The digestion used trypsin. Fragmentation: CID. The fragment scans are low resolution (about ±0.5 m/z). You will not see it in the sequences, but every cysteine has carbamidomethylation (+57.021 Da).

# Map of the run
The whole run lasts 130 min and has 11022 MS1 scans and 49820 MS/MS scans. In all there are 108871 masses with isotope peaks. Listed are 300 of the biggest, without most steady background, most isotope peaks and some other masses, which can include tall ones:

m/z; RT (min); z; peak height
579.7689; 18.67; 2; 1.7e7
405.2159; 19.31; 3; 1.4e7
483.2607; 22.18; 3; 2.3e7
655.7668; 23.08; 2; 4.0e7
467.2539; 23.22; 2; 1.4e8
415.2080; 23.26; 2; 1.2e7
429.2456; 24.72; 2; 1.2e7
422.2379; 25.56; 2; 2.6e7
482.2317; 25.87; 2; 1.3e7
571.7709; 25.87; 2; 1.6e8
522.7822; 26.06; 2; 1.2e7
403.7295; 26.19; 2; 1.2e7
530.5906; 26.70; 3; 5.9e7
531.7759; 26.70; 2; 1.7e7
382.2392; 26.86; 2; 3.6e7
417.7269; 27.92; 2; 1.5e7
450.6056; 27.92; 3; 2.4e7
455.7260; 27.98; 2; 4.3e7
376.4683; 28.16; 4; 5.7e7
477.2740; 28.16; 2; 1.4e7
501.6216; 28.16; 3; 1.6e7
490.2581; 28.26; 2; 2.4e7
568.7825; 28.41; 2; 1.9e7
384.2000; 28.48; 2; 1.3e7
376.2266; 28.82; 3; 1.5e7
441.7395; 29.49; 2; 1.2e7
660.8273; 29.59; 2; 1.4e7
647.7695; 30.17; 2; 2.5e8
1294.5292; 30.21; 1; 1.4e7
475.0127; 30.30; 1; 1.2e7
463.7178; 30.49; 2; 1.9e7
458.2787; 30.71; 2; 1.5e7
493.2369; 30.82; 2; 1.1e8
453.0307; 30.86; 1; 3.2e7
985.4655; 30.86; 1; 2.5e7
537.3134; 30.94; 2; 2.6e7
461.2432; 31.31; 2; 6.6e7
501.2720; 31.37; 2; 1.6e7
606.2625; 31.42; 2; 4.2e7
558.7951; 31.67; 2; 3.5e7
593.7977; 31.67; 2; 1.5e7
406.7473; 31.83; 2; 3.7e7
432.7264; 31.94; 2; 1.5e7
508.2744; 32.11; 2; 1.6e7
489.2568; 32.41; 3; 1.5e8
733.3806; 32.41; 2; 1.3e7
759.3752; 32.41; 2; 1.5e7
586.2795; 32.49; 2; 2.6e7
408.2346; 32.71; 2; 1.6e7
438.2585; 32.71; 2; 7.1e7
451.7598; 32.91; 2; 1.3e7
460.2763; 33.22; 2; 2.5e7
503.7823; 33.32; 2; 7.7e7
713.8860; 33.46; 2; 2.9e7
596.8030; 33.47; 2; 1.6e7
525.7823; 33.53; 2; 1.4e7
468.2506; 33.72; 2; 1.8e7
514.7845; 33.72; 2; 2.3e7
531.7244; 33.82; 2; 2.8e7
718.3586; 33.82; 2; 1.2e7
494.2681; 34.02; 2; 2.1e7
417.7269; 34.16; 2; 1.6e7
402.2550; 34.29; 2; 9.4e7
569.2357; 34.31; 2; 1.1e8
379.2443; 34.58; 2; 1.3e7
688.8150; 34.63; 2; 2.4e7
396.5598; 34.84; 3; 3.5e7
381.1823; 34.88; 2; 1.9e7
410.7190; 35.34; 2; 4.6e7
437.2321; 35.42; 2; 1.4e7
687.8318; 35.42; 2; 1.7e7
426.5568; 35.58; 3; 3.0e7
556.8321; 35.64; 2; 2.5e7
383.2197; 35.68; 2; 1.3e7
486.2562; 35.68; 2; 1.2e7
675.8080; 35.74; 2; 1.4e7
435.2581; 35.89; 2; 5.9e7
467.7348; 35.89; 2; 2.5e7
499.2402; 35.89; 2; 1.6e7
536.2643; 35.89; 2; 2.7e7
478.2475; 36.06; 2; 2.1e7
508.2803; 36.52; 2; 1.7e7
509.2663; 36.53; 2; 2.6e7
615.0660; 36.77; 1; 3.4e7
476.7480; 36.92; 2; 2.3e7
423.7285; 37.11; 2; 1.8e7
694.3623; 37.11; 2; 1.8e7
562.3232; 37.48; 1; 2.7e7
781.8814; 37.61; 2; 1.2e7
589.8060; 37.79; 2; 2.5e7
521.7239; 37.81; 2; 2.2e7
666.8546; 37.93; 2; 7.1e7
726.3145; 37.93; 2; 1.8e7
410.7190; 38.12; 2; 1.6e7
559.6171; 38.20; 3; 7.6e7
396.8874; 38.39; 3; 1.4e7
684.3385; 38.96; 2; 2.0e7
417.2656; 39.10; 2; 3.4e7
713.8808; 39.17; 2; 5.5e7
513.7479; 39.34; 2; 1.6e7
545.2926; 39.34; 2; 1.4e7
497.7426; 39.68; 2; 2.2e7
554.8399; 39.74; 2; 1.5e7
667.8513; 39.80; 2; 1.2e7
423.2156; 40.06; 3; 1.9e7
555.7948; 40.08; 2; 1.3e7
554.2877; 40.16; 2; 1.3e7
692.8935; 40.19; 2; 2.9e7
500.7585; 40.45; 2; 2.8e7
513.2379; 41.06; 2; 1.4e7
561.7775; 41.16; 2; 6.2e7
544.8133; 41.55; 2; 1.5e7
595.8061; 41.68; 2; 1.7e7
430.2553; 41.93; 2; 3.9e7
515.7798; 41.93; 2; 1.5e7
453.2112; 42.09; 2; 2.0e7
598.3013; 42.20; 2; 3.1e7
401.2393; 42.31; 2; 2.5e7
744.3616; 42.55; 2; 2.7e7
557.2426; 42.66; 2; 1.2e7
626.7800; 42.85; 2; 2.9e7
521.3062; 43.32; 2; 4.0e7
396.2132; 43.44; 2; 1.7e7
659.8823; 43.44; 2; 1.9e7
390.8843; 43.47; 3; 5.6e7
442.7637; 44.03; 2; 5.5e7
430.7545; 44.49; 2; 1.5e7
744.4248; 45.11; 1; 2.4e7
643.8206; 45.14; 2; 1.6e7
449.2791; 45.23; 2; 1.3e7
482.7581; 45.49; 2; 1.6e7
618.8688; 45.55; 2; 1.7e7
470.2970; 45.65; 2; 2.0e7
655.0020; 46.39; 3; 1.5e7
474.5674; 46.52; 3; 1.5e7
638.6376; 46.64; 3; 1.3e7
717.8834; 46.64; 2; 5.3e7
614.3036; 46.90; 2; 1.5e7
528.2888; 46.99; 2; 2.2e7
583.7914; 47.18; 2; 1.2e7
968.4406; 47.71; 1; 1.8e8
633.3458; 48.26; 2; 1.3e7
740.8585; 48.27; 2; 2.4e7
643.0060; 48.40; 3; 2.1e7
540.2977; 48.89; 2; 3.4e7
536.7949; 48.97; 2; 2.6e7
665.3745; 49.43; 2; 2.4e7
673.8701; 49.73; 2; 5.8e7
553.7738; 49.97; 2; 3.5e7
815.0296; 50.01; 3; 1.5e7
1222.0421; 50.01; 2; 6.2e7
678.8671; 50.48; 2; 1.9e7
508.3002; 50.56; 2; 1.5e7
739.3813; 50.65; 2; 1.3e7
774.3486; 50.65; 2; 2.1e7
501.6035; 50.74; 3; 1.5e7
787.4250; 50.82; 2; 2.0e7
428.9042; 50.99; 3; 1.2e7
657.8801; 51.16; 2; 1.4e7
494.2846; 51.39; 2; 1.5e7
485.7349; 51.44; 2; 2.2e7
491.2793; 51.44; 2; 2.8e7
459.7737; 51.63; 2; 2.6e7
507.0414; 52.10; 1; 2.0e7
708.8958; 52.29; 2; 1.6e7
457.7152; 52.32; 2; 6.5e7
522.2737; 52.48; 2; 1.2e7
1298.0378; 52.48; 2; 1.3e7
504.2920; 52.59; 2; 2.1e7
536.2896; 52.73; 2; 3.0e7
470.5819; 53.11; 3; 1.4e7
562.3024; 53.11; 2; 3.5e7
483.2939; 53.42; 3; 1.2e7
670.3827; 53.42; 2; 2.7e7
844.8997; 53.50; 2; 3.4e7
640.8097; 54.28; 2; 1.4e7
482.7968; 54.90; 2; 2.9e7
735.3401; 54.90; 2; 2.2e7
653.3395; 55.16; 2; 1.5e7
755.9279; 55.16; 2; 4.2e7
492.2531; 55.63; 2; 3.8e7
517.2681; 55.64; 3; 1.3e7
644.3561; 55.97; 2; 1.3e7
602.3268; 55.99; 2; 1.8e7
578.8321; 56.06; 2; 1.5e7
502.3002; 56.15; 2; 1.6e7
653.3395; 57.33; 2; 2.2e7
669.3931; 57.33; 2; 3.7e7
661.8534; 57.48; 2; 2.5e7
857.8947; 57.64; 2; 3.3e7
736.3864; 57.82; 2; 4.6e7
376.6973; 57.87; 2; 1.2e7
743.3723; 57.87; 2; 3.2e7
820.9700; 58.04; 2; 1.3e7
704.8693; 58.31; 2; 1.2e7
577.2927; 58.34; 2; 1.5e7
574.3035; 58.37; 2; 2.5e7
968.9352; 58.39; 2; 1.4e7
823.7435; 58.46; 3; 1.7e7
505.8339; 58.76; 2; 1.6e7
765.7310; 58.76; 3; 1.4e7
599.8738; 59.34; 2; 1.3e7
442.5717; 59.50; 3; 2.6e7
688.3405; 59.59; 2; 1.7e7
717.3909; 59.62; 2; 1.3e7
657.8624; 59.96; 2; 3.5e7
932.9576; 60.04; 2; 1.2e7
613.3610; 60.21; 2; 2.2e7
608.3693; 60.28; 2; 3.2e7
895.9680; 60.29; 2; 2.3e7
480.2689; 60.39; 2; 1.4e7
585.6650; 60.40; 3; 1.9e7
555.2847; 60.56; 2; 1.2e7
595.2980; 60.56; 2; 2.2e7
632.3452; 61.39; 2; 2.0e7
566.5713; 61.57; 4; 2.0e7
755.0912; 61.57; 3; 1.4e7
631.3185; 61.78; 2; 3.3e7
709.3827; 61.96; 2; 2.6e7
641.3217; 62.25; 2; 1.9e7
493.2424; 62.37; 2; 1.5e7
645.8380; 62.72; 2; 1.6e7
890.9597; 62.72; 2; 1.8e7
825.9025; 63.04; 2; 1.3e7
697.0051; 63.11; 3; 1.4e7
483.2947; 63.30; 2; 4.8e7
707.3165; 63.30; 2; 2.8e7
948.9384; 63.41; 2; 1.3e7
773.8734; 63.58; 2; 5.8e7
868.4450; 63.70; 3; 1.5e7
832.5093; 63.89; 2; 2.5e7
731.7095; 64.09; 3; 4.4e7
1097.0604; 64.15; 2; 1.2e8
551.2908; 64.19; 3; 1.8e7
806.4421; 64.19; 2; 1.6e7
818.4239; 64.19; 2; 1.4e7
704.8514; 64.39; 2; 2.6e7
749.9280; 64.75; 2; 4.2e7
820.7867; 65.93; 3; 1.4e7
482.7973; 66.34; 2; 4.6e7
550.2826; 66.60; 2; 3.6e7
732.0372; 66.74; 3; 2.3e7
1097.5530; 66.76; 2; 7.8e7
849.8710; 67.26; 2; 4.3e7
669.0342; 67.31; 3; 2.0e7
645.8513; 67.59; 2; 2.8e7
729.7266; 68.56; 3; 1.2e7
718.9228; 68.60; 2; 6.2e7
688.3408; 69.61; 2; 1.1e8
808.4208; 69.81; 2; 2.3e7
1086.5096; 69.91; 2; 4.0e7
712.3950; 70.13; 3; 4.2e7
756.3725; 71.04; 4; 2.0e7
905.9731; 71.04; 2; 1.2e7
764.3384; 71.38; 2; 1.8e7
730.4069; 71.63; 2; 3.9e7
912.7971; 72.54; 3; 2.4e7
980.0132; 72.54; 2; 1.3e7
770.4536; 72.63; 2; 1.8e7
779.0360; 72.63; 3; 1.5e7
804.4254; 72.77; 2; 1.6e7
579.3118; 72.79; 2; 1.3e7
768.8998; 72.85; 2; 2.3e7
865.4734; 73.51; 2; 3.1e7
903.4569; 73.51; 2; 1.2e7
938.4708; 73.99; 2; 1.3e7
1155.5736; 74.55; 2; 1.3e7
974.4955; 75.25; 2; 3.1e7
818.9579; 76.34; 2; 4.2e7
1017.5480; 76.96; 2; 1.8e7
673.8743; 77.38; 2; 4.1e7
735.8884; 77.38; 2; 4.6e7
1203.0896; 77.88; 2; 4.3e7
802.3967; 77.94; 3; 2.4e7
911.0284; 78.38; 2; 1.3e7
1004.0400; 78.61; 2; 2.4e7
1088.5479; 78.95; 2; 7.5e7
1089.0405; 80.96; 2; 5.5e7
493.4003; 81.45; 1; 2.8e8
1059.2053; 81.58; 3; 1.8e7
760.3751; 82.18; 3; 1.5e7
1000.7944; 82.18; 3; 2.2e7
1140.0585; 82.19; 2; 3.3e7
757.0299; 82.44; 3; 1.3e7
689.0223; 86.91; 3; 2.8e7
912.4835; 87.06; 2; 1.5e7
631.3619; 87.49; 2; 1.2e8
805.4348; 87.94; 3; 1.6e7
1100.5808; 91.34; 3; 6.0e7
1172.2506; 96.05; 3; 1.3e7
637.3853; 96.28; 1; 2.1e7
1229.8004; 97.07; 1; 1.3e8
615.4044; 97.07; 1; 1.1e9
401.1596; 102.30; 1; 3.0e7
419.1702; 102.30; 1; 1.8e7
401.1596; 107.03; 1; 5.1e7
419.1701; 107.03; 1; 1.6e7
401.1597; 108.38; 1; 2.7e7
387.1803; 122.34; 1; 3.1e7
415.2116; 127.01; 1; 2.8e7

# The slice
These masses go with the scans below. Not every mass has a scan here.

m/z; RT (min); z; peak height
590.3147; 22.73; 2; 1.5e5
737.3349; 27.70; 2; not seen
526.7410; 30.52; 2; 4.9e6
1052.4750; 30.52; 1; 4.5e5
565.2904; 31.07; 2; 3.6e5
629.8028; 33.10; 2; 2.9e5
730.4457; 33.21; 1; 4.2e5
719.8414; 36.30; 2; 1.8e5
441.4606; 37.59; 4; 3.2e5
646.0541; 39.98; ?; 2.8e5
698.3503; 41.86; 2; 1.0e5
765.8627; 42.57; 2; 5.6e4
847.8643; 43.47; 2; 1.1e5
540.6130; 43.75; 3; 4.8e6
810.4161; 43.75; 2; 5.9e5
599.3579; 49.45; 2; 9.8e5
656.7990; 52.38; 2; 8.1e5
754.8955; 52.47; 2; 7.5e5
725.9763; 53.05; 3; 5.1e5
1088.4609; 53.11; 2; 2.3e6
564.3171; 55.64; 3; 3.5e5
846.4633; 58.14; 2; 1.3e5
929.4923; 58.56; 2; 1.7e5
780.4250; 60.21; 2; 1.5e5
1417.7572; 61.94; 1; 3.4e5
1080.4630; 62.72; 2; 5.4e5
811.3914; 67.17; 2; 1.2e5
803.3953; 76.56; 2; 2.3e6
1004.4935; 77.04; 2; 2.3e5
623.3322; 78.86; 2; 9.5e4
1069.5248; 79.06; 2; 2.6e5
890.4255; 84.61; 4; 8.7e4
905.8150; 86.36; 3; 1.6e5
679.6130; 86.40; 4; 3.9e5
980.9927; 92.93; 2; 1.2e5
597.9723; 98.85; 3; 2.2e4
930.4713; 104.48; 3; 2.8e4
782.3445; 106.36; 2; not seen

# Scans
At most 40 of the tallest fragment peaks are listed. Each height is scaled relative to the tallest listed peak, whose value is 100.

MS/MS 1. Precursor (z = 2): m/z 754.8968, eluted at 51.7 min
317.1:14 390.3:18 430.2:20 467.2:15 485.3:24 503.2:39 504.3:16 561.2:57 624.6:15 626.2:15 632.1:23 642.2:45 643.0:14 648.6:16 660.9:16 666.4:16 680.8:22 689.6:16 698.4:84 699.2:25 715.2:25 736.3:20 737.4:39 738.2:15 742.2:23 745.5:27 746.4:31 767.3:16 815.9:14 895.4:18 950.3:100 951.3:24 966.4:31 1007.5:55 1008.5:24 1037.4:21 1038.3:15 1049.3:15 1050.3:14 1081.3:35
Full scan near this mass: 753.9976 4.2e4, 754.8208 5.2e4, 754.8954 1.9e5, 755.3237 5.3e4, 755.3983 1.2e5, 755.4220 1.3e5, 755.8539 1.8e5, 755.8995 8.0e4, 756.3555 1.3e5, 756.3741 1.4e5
Peptide: LPGGFAAQTYIGTGR (prob. 0.99)
Ions assigned: 390.3 y4, 485.3 y5-H2O, 503.2 y5, 504.3 y5 iso1, 666.4 y6, 698.4 y14 2+, 742.2 b8, 767.3 y7, 895.4 y8, 966.4 y9, 1037.4 y10, 1038.3 y10 iso1

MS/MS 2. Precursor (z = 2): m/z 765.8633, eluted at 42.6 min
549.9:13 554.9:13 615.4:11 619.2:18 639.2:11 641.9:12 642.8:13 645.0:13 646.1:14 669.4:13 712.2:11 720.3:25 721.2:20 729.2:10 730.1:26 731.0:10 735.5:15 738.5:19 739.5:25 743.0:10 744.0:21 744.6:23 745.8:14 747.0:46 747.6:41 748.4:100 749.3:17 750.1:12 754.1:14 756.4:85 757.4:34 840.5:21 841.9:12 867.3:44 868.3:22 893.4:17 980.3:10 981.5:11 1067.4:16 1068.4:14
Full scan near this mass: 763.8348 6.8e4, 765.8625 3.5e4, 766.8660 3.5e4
Peptide: YGN[Deamidated]GASIFTSSGAAAR (prob. 0.80)
Ions assigned: 619.2 y7, 646.1 b7-H2O, 720.3 y8, 756.4 prec-H2O 2+, 867.3 y9, 868.3 y9 iso1, 980.3 y10, 1067.4 y11

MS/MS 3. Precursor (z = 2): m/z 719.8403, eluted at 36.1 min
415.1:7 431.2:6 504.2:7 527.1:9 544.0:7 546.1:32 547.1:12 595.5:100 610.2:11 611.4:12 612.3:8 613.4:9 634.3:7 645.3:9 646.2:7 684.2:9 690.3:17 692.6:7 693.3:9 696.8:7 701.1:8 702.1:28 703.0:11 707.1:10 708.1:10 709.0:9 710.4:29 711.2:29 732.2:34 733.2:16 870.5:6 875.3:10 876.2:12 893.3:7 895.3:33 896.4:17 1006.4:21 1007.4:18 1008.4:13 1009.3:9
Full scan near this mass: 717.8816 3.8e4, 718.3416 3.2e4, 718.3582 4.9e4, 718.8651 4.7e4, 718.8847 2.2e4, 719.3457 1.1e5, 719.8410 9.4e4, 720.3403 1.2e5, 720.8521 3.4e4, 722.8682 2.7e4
Peptide: GNMQLYSVDQQR (prob. 0.99)
Ions assigned: 431.2 y3, 527.1 b5-NH3, 544.0 b5, 546.1 y4, 547.1 y4 iso1, 634.3 y10 2+, 645.3 y5, 707.1 b6, 732.2 y6, 733.2 y6 iso1, 875.3 b8-H2O, 876.2 b8-NH3, 893.3 b8, 895.3 y7, 896.4 y7 iso1, 1008.4 y8 or b9

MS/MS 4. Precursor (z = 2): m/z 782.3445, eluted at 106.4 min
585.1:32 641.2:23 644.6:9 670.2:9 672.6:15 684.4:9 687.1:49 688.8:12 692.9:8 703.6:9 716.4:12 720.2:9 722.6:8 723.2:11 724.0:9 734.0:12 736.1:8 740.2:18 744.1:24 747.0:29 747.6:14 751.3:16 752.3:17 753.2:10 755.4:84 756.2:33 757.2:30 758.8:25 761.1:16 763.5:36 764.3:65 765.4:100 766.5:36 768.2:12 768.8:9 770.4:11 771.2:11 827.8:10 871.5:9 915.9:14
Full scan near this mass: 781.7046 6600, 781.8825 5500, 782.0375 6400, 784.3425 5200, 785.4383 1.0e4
Peptide: no confident match

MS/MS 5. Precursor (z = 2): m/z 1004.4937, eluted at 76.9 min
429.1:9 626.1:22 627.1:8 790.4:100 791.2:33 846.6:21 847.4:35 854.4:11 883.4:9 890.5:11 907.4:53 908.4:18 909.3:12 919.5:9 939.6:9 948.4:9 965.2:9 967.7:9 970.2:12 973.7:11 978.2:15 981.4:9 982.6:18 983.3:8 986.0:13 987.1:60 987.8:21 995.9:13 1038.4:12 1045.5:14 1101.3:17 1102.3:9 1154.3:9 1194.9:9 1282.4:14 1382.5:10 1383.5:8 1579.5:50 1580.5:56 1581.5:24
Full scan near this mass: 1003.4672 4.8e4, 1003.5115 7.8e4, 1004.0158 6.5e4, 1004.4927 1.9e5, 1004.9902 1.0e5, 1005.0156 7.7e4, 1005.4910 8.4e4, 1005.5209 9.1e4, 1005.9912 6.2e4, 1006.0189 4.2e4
Peptide: TTILPAEEDMPAIMNSFK (prob. 0.90)
Ions assigned: 429.1 b4, 626.1 y5, 627.1 y5 iso1, 790.4 y14 2+, 846.6 y15 2+, 907.4 y8, 908.4 y8 iso1, 970.2 b9, 1038.4 y9, 1101.3 b10, 1102.3 b10 iso1, 1282.4 y11, 1382.5 b13, 1383.5 b13 iso1, 1579.5 y14, 1580.5 y14 iso1

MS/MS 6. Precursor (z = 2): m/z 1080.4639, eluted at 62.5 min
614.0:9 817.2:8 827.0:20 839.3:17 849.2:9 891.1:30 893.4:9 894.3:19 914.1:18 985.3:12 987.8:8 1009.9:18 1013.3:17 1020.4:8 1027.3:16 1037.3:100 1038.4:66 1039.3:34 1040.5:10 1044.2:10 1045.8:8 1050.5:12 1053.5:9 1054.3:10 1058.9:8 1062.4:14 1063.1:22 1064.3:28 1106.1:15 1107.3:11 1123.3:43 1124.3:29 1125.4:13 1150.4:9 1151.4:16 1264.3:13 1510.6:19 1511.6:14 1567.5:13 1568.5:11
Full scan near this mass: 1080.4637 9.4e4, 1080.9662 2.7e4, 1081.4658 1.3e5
Peptide: ADFCVGDMNLPTGPAGYSCK (prob. 0.90)
Ions assigned: 614.0 y5, 839.3 y8, 1037.3 y10, 1038.4 y10 iso1, 1123.3 b10, 1124.3 b10 iso1, 1150.4 y11, 1264.3 y12, 1510.6 y14, 1511.6 y14 iso1, 1567.5 y15, 1568.5 y15 iso1

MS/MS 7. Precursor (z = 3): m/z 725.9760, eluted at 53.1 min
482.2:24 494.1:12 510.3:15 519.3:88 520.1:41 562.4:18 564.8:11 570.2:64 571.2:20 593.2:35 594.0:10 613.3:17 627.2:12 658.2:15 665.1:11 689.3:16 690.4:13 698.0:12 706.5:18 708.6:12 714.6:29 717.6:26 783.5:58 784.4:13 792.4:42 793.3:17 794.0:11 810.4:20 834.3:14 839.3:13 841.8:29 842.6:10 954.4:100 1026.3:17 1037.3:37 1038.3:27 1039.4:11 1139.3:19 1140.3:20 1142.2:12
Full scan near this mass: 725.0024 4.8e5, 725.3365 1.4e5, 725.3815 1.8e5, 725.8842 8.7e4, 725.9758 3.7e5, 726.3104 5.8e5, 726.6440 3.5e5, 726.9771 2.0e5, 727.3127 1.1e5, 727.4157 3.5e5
Against scan 6, the neutral mass is about 15.99 Da heavier. Shared peaks include scan 6's y8 and y10. Moved by the same mass: that scan's b10 to 1139.3.
Peptide: ADFCVGDM[Oxidation]NLPTGPAGYSCK (prob. 0.90)
Ions assigned: 494.1 b4, 519.3 y10 2+, 570.2 b10 2+, 593.2 b5, 594.0 b5 iso1, 706.5 y13 2+, 792.4 y15 2+, 810.4 b16 2+, 839.3 y8, 841.8 y16 2+, 1026.3 b9, 1037.3 y10, 1038.3 y10 iso1, 1139.3 b10

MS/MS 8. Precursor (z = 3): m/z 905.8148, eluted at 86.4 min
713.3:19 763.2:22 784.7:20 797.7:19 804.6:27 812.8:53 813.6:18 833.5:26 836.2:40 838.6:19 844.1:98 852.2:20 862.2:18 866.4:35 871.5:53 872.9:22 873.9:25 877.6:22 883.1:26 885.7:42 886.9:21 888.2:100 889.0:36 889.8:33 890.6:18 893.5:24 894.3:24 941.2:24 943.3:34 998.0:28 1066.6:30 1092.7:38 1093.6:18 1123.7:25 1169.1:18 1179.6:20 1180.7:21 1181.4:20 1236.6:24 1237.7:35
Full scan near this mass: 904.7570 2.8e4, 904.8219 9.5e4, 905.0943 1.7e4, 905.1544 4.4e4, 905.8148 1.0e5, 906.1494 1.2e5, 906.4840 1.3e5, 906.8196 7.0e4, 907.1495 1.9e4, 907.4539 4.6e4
Peptide: VSPWHDIPLHLGDGVFNFVVEIPK (prob. 0.90)
Ions assigned: 763.2 b14 2+, 812.8 b15 2+, 813.6 y7-H2O, 836.2 y15 2+, 844.1 y22 3+, 872.9 y23 3+, 885.7 b16 2+, 941.2 y17 2+, 943.3 b17 2+, 998.0 y18 2+, 1092.7 y9, 1093.6 y9 iso1, 1123.7 y20 2+, 1236.6 b22 2+

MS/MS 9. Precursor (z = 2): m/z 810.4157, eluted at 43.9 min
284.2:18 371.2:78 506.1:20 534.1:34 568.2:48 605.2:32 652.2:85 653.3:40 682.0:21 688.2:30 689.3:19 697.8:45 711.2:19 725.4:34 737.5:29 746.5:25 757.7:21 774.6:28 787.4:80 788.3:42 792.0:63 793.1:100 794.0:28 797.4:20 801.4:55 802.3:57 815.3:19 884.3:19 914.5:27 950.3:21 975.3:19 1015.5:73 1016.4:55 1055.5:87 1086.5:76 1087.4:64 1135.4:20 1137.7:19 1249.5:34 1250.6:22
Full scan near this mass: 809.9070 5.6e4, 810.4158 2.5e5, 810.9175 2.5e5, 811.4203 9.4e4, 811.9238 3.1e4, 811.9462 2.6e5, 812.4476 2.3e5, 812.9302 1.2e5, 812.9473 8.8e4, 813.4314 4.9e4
Peptide: CPLYATVYPTGIHK (prob. 0.99)
Ions assigned: 284.2 y2, 371.2 b3, 506.1 a4, 534.1 b4, 605.2 b5, 652.2 y6, 653.3 y6 iso1, 682.0 y12 2+, 688.2 b6-H2O, 737.5 b13 2+, 797.4 y7-H2O, 801.4 prec-H2O 2+, 802.3 prec-NH3 2+, 815.3 y7, 914.5 y8, 950.3 b8-H2O, 1015.5 y9, 1016.4 y9 iso1, 1086.5 y10, 1087.4 y10 iso1, 1249.5 y11, 1250.6 y11 iso1

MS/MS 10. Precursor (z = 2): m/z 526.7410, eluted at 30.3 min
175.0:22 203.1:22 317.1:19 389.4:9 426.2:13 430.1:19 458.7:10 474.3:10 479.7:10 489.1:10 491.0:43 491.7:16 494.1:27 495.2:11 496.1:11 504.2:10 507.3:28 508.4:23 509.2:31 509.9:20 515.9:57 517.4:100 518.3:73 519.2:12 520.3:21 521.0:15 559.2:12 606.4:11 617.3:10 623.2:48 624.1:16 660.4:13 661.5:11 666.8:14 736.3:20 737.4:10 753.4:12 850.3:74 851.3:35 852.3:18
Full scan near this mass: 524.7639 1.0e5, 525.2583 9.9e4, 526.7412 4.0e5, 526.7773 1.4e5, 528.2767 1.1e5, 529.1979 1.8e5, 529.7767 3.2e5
Peptide: AMNLEMESK (prob. 0.99)
Ions assigned: 175.0 a2, 203.1 b2, 317.1 b3, 430.1 b4, 491.0 y8 2+, 494.1 y4, 495.2 y4 iso1, 517.4 prec-H2O 2+, 559.2 b5, 623.2 y5, 624.1 y5 iso1, 736.3 y6, 737.4 y6 iso1, 850.3 y7, 851.3 y7 iso1

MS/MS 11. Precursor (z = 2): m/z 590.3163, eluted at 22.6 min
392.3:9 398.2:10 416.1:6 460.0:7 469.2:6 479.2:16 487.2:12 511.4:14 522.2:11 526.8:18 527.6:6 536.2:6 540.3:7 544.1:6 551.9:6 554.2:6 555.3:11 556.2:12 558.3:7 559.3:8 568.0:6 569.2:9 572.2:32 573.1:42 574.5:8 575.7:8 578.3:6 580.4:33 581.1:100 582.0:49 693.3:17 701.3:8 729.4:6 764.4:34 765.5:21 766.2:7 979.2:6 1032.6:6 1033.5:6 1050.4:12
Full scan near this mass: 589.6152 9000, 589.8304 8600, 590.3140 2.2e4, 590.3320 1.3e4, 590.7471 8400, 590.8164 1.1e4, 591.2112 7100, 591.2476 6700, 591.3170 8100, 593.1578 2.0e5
Peptide: SATGVAITSSGTK (prob. 0.99)
Ions assigned: 392.3 y4, 398.2 b5-H2O, 416.1 b5, 469.2 b6-H2O, 479.2 y5, 487.2 b6, 511.4 y11 2+, 580.4 y6, 581.1 prec-H2O 2+, 693.3 y7, 701.3 b8, 764.4 y8, 765.5 y8 iso1, 1033.5 b12

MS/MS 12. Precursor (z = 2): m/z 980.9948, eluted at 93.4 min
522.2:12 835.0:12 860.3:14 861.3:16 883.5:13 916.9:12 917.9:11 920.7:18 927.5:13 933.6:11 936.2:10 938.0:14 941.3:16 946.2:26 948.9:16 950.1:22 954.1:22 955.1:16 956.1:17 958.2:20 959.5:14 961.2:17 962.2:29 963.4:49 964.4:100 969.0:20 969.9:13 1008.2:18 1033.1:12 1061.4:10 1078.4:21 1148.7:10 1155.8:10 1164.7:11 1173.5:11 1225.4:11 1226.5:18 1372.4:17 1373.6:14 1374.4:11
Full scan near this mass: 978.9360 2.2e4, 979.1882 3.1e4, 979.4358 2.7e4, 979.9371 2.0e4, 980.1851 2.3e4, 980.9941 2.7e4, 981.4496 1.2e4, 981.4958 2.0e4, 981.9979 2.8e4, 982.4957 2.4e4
Peptide: FVADGVFFAELNEVFTR (prob. 0.90)
Ions assigned: 522.2 y4, 860.3 y7-H2O, 861.3 y7-NH3, 936.2 b9-H2O, 1061.4 y9-NH3, 1078.4 y9, 1225.4 y10, 1372.4 y11

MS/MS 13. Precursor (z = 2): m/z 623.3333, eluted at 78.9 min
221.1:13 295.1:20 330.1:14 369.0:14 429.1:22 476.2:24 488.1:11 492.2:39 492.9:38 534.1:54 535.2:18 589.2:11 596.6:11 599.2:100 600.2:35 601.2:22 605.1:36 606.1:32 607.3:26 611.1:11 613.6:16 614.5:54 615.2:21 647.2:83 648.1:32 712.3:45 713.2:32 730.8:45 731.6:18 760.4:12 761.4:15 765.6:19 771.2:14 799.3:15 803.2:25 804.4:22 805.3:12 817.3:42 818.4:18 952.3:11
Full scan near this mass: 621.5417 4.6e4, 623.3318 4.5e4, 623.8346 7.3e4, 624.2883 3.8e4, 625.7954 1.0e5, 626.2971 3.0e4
Peptide: SELVGLLSEDAI (prob. 0.99)
Ions assigned: 330.1 b3, 429.1 b4, 534.1 y5, 535.2 y5 iso1, 599.2 b6, 600.2 b6 iso1, 614.5 prec-H2O 2+, 647.2 y6, 648.1 y6 iso1, 712.3 b7, 760.4 y7, 799.3 b8, 817.3 y8, 818.4 y8 iso1

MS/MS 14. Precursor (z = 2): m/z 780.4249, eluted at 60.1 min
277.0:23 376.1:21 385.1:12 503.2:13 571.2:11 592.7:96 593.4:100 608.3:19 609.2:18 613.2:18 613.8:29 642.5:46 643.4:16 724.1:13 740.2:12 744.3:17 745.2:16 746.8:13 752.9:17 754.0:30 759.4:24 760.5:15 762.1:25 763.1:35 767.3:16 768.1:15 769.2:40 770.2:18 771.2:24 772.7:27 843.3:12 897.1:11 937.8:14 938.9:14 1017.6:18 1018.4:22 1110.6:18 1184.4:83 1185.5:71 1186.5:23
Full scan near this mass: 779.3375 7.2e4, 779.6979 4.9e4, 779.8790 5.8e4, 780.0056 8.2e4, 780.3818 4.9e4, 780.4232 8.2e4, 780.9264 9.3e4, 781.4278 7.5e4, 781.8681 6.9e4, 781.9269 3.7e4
Peptide: IYVPEDQVLQSIR (prob. 0.80)
Ions assigned: 277.0 b2, 376.1 b3, 503.2 y4, 592.7 y10 2+, 642.5 y11 2+, 724.1 y12 2+, 771.2 prec-H2O 2+, 843.3 y7, 1184.4 y10

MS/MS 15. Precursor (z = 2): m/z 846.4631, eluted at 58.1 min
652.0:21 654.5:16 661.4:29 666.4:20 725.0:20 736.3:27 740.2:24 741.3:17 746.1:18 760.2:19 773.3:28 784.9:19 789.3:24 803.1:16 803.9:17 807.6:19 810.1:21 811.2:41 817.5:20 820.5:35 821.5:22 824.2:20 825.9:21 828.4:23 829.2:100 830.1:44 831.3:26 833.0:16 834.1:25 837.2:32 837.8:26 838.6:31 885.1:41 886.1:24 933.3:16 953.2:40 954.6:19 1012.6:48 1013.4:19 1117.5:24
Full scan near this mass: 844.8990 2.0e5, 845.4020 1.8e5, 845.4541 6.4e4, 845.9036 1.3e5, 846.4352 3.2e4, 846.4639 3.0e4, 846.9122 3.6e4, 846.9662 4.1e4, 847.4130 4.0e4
Peptide: unknown

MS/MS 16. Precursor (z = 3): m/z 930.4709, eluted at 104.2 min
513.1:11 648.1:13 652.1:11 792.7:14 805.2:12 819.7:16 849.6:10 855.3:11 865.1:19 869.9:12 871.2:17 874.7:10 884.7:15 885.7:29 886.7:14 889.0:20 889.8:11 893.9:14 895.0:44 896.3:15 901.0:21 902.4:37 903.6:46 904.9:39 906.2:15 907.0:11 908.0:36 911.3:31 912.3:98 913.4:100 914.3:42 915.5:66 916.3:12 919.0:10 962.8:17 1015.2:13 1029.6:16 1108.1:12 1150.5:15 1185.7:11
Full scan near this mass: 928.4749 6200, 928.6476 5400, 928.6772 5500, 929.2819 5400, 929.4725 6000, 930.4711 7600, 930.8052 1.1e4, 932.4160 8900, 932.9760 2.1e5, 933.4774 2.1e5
Peptide: NANLQGVELTADDVASAVLFLASDEAR (prob. 0.60)
Ions assigned: 648.1 y6, 1015.2 b20 2+, 1150.5 b23 2+

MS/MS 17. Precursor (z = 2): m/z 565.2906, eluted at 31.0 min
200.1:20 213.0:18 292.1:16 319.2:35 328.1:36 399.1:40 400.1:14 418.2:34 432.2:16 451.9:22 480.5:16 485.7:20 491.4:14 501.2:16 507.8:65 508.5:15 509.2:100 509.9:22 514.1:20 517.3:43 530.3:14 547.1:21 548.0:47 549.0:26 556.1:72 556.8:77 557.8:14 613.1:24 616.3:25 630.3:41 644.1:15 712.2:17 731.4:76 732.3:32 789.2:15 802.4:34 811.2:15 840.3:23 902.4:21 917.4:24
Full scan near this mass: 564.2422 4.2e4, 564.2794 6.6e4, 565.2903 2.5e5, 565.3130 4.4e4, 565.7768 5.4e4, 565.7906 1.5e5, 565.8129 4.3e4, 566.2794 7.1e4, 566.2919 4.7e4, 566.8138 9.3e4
Peptide: DPDADVVVATK (prob. 0.99)
Ions assigned: 213.0 b2, 319.2 y3, 328.1 b3, 399.1 b4, 400.1 b4 iso1, 418.2 y4, 507.8 y10 2+, 514.1 b5, 517.3 y5, 556.1 prec-H2O 2+, 613.1 b6, 616.3 y6, 712.2 b7, 731.4 y7, 732.3 y7 iso1, 802.4 y8, 811.2 b8, 917.4 y9

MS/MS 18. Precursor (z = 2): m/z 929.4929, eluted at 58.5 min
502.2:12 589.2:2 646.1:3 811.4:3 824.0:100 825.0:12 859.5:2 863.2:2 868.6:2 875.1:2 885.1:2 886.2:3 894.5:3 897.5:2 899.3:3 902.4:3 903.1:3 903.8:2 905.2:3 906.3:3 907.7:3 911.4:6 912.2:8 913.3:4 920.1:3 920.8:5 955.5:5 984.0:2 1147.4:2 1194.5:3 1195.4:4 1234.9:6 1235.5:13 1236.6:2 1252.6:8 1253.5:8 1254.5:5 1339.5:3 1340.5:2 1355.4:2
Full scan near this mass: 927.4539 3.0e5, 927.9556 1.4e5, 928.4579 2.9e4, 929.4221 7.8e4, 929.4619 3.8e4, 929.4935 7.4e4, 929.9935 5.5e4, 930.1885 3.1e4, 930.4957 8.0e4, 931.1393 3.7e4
Peptide: FAVSNSPEAPLVVATPMK (prob. 0.60)
Ions assigned: 502.2 b5-NH3, 589.2 b6-NH3, 646.1 y6, 885.1 b9-H2O, 886.2 b9-NH3, 903.1 b9, 955.5 y9, 1194.5 b12-H2O, 1195.4 b12-NH3, 1235.5 y12-NH3, 1236.6 y12-NH3 iso1, 1252.6 y12, 1253.5 y12 iso1, 1339.5 y13, 1340.5 y13 iso1

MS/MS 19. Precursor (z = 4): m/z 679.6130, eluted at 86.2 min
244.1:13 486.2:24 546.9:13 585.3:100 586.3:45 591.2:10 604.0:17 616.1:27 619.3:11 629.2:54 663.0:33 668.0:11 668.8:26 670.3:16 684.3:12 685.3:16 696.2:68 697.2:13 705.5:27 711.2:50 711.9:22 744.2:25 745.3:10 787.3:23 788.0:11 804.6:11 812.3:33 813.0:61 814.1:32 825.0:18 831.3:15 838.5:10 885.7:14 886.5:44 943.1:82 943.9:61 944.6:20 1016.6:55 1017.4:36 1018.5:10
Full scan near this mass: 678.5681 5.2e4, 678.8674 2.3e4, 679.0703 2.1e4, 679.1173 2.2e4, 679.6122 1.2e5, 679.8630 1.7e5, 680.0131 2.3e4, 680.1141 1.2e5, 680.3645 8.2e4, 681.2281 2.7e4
Peptide: VSPWHDIPLHLGDGVFNFVVEIPK (prob. 0.90)
Ions assigned: 244.1 y2, 486.2 y4, 546.9 y9 2+, 585.3 y5, 586.3 y5 iso1, 591.2 b16 3+, 629.2 b17 3+, 668.0 b12-H2O 2+, 684.3 y6, 711.2 y13 2+ or b19 3+, 787.3 b21 3+, 812.3 b15 2+, 825.0 b22 3+, 831.3 y7, 943.1 b17 2+, 1016.6 b18 2+

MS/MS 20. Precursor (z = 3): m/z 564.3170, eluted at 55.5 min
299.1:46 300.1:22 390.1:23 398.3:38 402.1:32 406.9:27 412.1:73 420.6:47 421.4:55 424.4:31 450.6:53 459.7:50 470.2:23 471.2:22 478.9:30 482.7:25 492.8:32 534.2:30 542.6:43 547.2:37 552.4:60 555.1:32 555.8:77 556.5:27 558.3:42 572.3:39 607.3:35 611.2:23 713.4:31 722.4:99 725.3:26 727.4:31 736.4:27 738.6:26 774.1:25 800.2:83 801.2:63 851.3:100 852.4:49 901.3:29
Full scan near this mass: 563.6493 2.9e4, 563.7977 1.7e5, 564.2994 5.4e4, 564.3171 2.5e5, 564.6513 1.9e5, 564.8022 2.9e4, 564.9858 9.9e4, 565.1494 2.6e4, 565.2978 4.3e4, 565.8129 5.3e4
Peptide: KQTLQQLDEFLVTK (prob. 0.99)
Ions assigned: 420.6 b7 2+, 482.7 y8 2+, 542.6 b9 2+, 547.2 y9 2+, 558.3 prec-H2O 3+, 607.3 y5, 611.2 y10 2+, 722.4 b12 2+, 727.4 b6, 736.4 y6, 851.3 y7, 852.4 y7 iso1

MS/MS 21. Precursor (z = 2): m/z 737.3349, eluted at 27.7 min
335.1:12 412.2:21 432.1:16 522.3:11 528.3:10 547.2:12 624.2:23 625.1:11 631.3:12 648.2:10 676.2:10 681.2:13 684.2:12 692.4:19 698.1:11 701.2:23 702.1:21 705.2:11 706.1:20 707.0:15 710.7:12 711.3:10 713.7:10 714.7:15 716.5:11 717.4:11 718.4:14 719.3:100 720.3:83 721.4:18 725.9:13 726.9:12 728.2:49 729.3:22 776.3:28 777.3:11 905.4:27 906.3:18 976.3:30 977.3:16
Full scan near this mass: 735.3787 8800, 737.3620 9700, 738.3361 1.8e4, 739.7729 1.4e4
Peptide: YGNYAETQDTGVR (prob. 0.99)
Ions assigned: 335.1 b3, 432.1 y4, 547.2 y5, 681.2 b6-NH3, 698.1 b6, 728.2 prec-H2O 2+, 776.3 y7, 777.3 y7 iso1, 905.4 y8, 906.3 y8 iso1, 976.3 y9, 977.3 y9 iso1

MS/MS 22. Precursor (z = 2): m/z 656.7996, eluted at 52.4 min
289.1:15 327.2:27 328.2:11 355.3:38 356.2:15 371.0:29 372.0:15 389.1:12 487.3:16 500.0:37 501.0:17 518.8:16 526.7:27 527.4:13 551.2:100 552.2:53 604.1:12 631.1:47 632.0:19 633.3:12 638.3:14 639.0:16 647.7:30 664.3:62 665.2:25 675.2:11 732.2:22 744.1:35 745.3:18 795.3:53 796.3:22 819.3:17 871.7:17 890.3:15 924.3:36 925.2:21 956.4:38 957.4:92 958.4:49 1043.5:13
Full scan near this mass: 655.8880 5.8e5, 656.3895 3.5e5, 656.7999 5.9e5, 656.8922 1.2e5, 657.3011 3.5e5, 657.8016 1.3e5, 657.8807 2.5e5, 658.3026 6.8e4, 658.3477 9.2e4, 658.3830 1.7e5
Peptide: EMQEMIDFAAK (prob. 0.99)
Ions assigned: 289.1 y3, 371.0 b3-H2O, 389.1 b3, 500.0 b4-H2O, 526.7 y9 2+, 551.2 y5, 631.1 b5-H2O, 632.0 b5-H2O iso1, 647.7 prec-H2O 2+, 664.3 y6, 665.2 y6 iso1, 744.1 b6-H2O, 745.3 b6-H2O iso1, 795.3 y7, 796.3 y7 iso1, 924.3 y8, 925.2 y8 iso1

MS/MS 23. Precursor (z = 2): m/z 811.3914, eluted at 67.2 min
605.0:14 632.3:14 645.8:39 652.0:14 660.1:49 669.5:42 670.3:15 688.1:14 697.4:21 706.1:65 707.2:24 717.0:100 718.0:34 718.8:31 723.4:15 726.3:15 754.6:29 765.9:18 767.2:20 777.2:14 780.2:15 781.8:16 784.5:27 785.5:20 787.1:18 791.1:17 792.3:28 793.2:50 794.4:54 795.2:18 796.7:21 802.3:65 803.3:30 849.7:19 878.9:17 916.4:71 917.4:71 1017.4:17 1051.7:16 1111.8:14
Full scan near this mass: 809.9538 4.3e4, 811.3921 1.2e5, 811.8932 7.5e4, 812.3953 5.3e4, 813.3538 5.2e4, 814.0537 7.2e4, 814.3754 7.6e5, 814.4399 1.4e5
Peptide: [Acetyl]-M[Oxidation]NPFGTPITDETLK (prob. 0.99)
Ions assigned: 660.1 y12 2+, 688.1 b6-H2O, 706.1 b6 or y6, 717.0 y13 2+, 802.3 prec-H2O 2+, 916.4 y8, 1017.4 b9 or y9

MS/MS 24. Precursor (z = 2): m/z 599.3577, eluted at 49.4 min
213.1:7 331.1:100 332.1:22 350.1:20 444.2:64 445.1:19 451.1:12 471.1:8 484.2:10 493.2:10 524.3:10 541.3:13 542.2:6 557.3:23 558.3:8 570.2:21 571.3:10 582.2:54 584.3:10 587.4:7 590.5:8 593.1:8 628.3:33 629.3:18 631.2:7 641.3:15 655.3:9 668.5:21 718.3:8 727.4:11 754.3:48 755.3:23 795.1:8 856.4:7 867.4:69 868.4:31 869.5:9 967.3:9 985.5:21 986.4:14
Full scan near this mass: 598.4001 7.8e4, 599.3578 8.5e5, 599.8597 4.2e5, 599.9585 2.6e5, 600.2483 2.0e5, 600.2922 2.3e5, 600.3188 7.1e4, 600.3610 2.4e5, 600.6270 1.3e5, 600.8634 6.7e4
Peptide: VLEEVAIIPSK (prob. 0.99)
Ions assigned: 213.1 b2, 331.1 y3, 444.2 y4, 445.1 y4 iso1, 471.1 b4, 484.2 y9-H2O 2+, 493.2 y9 2+, 557.3 y5, 558.3 y5 iso1, 570.2 b5, 571.3 b5 iso1, 590.5 prec-H2O 2+, 628.3 y6, 641.3 b6, 727.4 y7, 754.3 b7, 755.3 b7 iso1, 856.4 y8, 867.4 b8, 868.4 b8 iso1, 985.5 y9, 986.4 y9 iso1

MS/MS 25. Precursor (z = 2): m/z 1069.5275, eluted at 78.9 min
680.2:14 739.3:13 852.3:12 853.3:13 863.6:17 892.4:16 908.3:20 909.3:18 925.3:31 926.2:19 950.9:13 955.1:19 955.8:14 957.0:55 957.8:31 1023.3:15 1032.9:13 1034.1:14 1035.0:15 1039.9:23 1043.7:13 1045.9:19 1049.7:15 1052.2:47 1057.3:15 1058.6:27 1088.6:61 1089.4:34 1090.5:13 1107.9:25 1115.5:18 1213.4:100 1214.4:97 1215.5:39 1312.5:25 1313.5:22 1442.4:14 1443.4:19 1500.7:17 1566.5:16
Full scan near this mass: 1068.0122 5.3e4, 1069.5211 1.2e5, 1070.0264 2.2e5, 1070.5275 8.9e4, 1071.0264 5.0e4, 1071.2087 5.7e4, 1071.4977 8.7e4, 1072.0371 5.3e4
Peptide: GPAPFNLEVPTYSFLEDNK (prob. 0.90)
Ions assigned: 680.2 b7-NH3, 852.3 y7, 908.3 b9-NH3 or y15 2+, 925.3 b9, 926.2 b9 iso1, 957.0 y16 2+, 1213.4 y10, 1312.5 y11, 1313.5 y11 iso1

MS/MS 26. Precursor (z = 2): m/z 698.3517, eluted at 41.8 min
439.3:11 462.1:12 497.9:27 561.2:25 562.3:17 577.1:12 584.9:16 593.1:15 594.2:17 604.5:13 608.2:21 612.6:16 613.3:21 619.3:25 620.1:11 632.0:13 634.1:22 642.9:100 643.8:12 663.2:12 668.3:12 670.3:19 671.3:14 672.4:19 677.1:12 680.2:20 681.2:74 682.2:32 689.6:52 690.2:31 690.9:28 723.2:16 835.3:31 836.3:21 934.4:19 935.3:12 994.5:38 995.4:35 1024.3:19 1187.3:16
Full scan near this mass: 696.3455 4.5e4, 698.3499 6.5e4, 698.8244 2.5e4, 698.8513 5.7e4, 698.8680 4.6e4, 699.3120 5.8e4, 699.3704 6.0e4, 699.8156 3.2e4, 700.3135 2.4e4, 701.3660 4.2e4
Peptide: FSQVVSNQLDMK (prob. 0.25)
Ions assigned: 462.1 b4, 561.2 b5, 634.1 y5, 689.6 prec-H2O 2+, 690.2 prec-NH3 2+, 835.3 y7, 836.3 y7 iso1, 934.4 y8, 935.3 y8 iso1

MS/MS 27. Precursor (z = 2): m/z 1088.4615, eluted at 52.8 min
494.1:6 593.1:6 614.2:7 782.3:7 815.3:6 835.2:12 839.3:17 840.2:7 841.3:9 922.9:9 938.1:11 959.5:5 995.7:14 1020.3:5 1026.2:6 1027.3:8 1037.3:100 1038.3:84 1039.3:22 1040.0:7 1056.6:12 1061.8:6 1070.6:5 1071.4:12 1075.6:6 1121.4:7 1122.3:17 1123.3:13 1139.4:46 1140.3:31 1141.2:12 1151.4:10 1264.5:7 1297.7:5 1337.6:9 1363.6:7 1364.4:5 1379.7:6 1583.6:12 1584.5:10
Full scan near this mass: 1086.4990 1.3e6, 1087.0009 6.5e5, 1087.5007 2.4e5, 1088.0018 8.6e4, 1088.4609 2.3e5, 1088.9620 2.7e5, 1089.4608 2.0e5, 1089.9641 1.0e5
Same neutral mass as scan 7, in a different charge state and at about the same time. Shared peaks include scan 7's b4, b5, b9, b10, y8 and y10.
Peptide: ADFCVGDM[Oxidation]NLPTGPAGYSCK (prob. 0.90)
Ions assigned: 494.1 b4, 593.1 b5, 614.2 y5, 782.3 y7, 839.3 y8, 840.2 y8 iso1, 995.7 y18 2+, 1020.3 y10-NH3, 1026.2 b9, 1037.3 y10, 1038.3 y10 iso1, 1121.4 b10-H2O, 1122.3 b10-NH3, 1123.3 b10-NH3 iso1, 1139.4 b10, 1140.3 b10 iso1, 1264.5 y12, 1337.6 b12, 1583.6 y15, 1584.5 y15 iso1

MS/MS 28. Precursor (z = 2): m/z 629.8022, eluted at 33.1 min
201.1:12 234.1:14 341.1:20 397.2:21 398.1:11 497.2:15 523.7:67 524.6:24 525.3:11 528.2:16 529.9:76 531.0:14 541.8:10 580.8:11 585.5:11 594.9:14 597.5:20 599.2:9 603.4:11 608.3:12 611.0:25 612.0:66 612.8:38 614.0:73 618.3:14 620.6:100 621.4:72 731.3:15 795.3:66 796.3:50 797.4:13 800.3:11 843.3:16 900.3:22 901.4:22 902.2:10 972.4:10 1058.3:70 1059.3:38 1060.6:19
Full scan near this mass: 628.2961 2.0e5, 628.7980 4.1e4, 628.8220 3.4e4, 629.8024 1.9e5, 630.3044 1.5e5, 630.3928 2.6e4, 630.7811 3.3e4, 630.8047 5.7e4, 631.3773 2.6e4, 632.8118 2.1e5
Peptide: SISAGDTVMYSK (prob. 0.99)
Ions assigned: 201.1 b2, 234.1 y2, 341.1 b4-H2O, 397.2 y3, 528.2 y4, 529.9 y10 2+, 620.6 prec-H2O 2+, 731.3 b8, 843.3 y7, 900.3 y8, 1058.3 y10, 1059.3 y10 iso1

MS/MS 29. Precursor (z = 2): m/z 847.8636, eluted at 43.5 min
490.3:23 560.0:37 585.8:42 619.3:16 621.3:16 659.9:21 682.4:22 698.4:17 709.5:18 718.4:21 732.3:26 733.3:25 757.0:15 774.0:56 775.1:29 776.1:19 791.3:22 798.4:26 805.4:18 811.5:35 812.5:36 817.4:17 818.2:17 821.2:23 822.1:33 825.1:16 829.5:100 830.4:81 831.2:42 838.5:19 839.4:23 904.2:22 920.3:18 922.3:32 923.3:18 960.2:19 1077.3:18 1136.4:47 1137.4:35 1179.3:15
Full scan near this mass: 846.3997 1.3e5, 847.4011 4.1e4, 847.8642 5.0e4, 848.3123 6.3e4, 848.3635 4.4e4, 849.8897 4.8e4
Peptide: VCQEEEDWETIEK (prob. 0.90)
Ions assigned: 490.3 y4, 619.3 y5, 718.4 y11 2+, 798.4 y12 2+, 805.4 y6, 920.3 y7

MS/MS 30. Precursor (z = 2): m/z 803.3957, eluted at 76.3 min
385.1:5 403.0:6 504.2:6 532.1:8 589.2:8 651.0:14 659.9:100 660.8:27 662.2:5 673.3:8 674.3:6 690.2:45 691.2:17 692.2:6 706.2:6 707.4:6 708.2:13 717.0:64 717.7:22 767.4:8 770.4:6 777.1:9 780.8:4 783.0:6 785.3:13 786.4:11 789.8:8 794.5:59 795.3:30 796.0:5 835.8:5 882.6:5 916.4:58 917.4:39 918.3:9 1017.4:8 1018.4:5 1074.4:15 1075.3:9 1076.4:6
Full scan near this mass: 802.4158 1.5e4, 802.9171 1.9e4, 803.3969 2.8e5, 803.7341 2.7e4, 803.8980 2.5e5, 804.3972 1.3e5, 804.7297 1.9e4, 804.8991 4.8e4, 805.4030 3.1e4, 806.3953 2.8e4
Relative to scan 23, the neutral mass is about 15.99 Da lighter. Recurring here: that scan's y8, y12 2+ and y13 2+.
Peptide: [Acetyl]-MNPFGTPITDETLK (prob. 0.99)
Ions assigned: 385.1 b3, 504.2 a4, 532.1 b4, 589.2 b5, 651.0 y12-H2O 2+, 659.9 y12 2+, 662.2 a6, 690.2 b6, 691.2 b6 iso1, 706.2 y6, 717.0 y13 2+, 794.5 prec-H2O 2+, 916.4 y8, 917.4 y8 iso1, 1017.4 y9, 1018.4 y9 iso1, 1074.4 y10, 1075.3 y10 iso1

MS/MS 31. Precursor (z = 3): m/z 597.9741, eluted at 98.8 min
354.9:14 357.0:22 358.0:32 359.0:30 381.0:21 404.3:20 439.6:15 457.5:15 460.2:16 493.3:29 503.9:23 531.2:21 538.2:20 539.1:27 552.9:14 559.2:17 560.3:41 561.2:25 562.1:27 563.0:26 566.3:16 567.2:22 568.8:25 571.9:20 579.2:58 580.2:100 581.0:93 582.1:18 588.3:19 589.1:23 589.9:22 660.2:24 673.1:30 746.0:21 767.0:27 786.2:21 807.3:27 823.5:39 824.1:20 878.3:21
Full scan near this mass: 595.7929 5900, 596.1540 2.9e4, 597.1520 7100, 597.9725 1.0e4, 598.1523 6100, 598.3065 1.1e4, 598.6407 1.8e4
Peptide: DSVEEIIQAFEAEALK (prob. 0.99)
Ions assigned: 404.3 y7 2+, 439.6 y8 2+, 460.2 y4, 493.3 b9 2+, 503.9 y9 2+, 531.2 y5, 560.3 y10 2+, 567.2 b10 2+, 660.2 y6, 673.1 b6, 746.0 y13 2+, 767.0 b14 2+, 786.2 b7, 807.3 y7, 823.5 b15 2+, 878.3 y8

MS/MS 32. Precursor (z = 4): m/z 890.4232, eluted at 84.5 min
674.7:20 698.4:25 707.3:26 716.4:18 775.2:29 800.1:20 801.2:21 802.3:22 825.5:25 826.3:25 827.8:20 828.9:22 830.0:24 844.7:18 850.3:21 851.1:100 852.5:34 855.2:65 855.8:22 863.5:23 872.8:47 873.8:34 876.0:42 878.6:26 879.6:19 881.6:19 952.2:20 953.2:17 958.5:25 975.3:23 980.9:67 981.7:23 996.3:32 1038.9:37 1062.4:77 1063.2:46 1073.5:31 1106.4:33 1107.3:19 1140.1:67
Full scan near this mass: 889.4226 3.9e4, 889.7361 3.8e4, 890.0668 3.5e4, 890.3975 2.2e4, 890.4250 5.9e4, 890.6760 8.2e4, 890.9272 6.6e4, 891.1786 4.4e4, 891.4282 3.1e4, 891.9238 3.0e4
Peptide: unidentified

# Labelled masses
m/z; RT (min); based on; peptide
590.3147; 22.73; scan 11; SATGVAITSSGTK
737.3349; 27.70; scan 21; YGNYAETQDTGVR
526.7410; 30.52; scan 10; AMNLEMESK
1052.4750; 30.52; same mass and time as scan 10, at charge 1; AMNLEMESK
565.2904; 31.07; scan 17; DPDADVVVATK
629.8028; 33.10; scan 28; SISAGDTVMYSK
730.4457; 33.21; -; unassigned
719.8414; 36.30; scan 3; GNMQLYSVDQQR
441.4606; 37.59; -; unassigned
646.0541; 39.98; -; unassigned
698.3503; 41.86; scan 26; FSQVVSNQLDMK (only a guess)
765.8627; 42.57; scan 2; YGN[Deamidated]GASIFTSSGAAAR (uncertain)
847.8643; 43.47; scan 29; VCQEEEDWETIEK
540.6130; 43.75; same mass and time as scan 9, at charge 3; CPLYATVYPTGIHK
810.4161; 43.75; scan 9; CPLYATVYPTGIHK
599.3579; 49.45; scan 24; VLEEVAIIPSK
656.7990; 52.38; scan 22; EMQEMIDFAAK
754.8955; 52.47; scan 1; LPGGFAAQTYIGTGR
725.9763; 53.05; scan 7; ADFCVGDM[Oxidation]NLPTGPAGYSCK
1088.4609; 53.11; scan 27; ADFCVGDM[Oxidation]NLPTGPAGYSCK
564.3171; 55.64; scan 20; KQTLQQLDEFLVTK
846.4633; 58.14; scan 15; unassigned
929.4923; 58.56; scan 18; FAVSNSPEAPLVVATPMK (uncertain)
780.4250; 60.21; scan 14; IYVPEDQVLQSIR (uncertain)
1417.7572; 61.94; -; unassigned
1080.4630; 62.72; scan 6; ADFCVGDMNLPTGPAGYSCK
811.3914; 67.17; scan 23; [Acetyl]-M[Oxidation]NPFGTPITDETLK
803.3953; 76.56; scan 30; [Acetyl]-MNPFGTPITDETLK
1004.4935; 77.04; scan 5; TTILPAEEDMPAIMNSFK
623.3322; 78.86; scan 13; SELVGLLSEDAI
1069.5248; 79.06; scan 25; GPAPFNLEVPTYSFLEDNK
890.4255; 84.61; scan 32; unassigned
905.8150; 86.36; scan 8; VSPWHDIPLHLGDGVFNFVVEIPK
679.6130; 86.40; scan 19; VSPWHDIPLHLGDGVFNFVVEIPK
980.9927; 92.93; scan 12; FVADGVFFAELNEVFTR
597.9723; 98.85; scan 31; DSVEEIIQAFEAEALK
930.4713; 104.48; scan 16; NANLQGVELTADDVASAVLFLASDEAR (uncertain)
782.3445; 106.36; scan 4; unassigned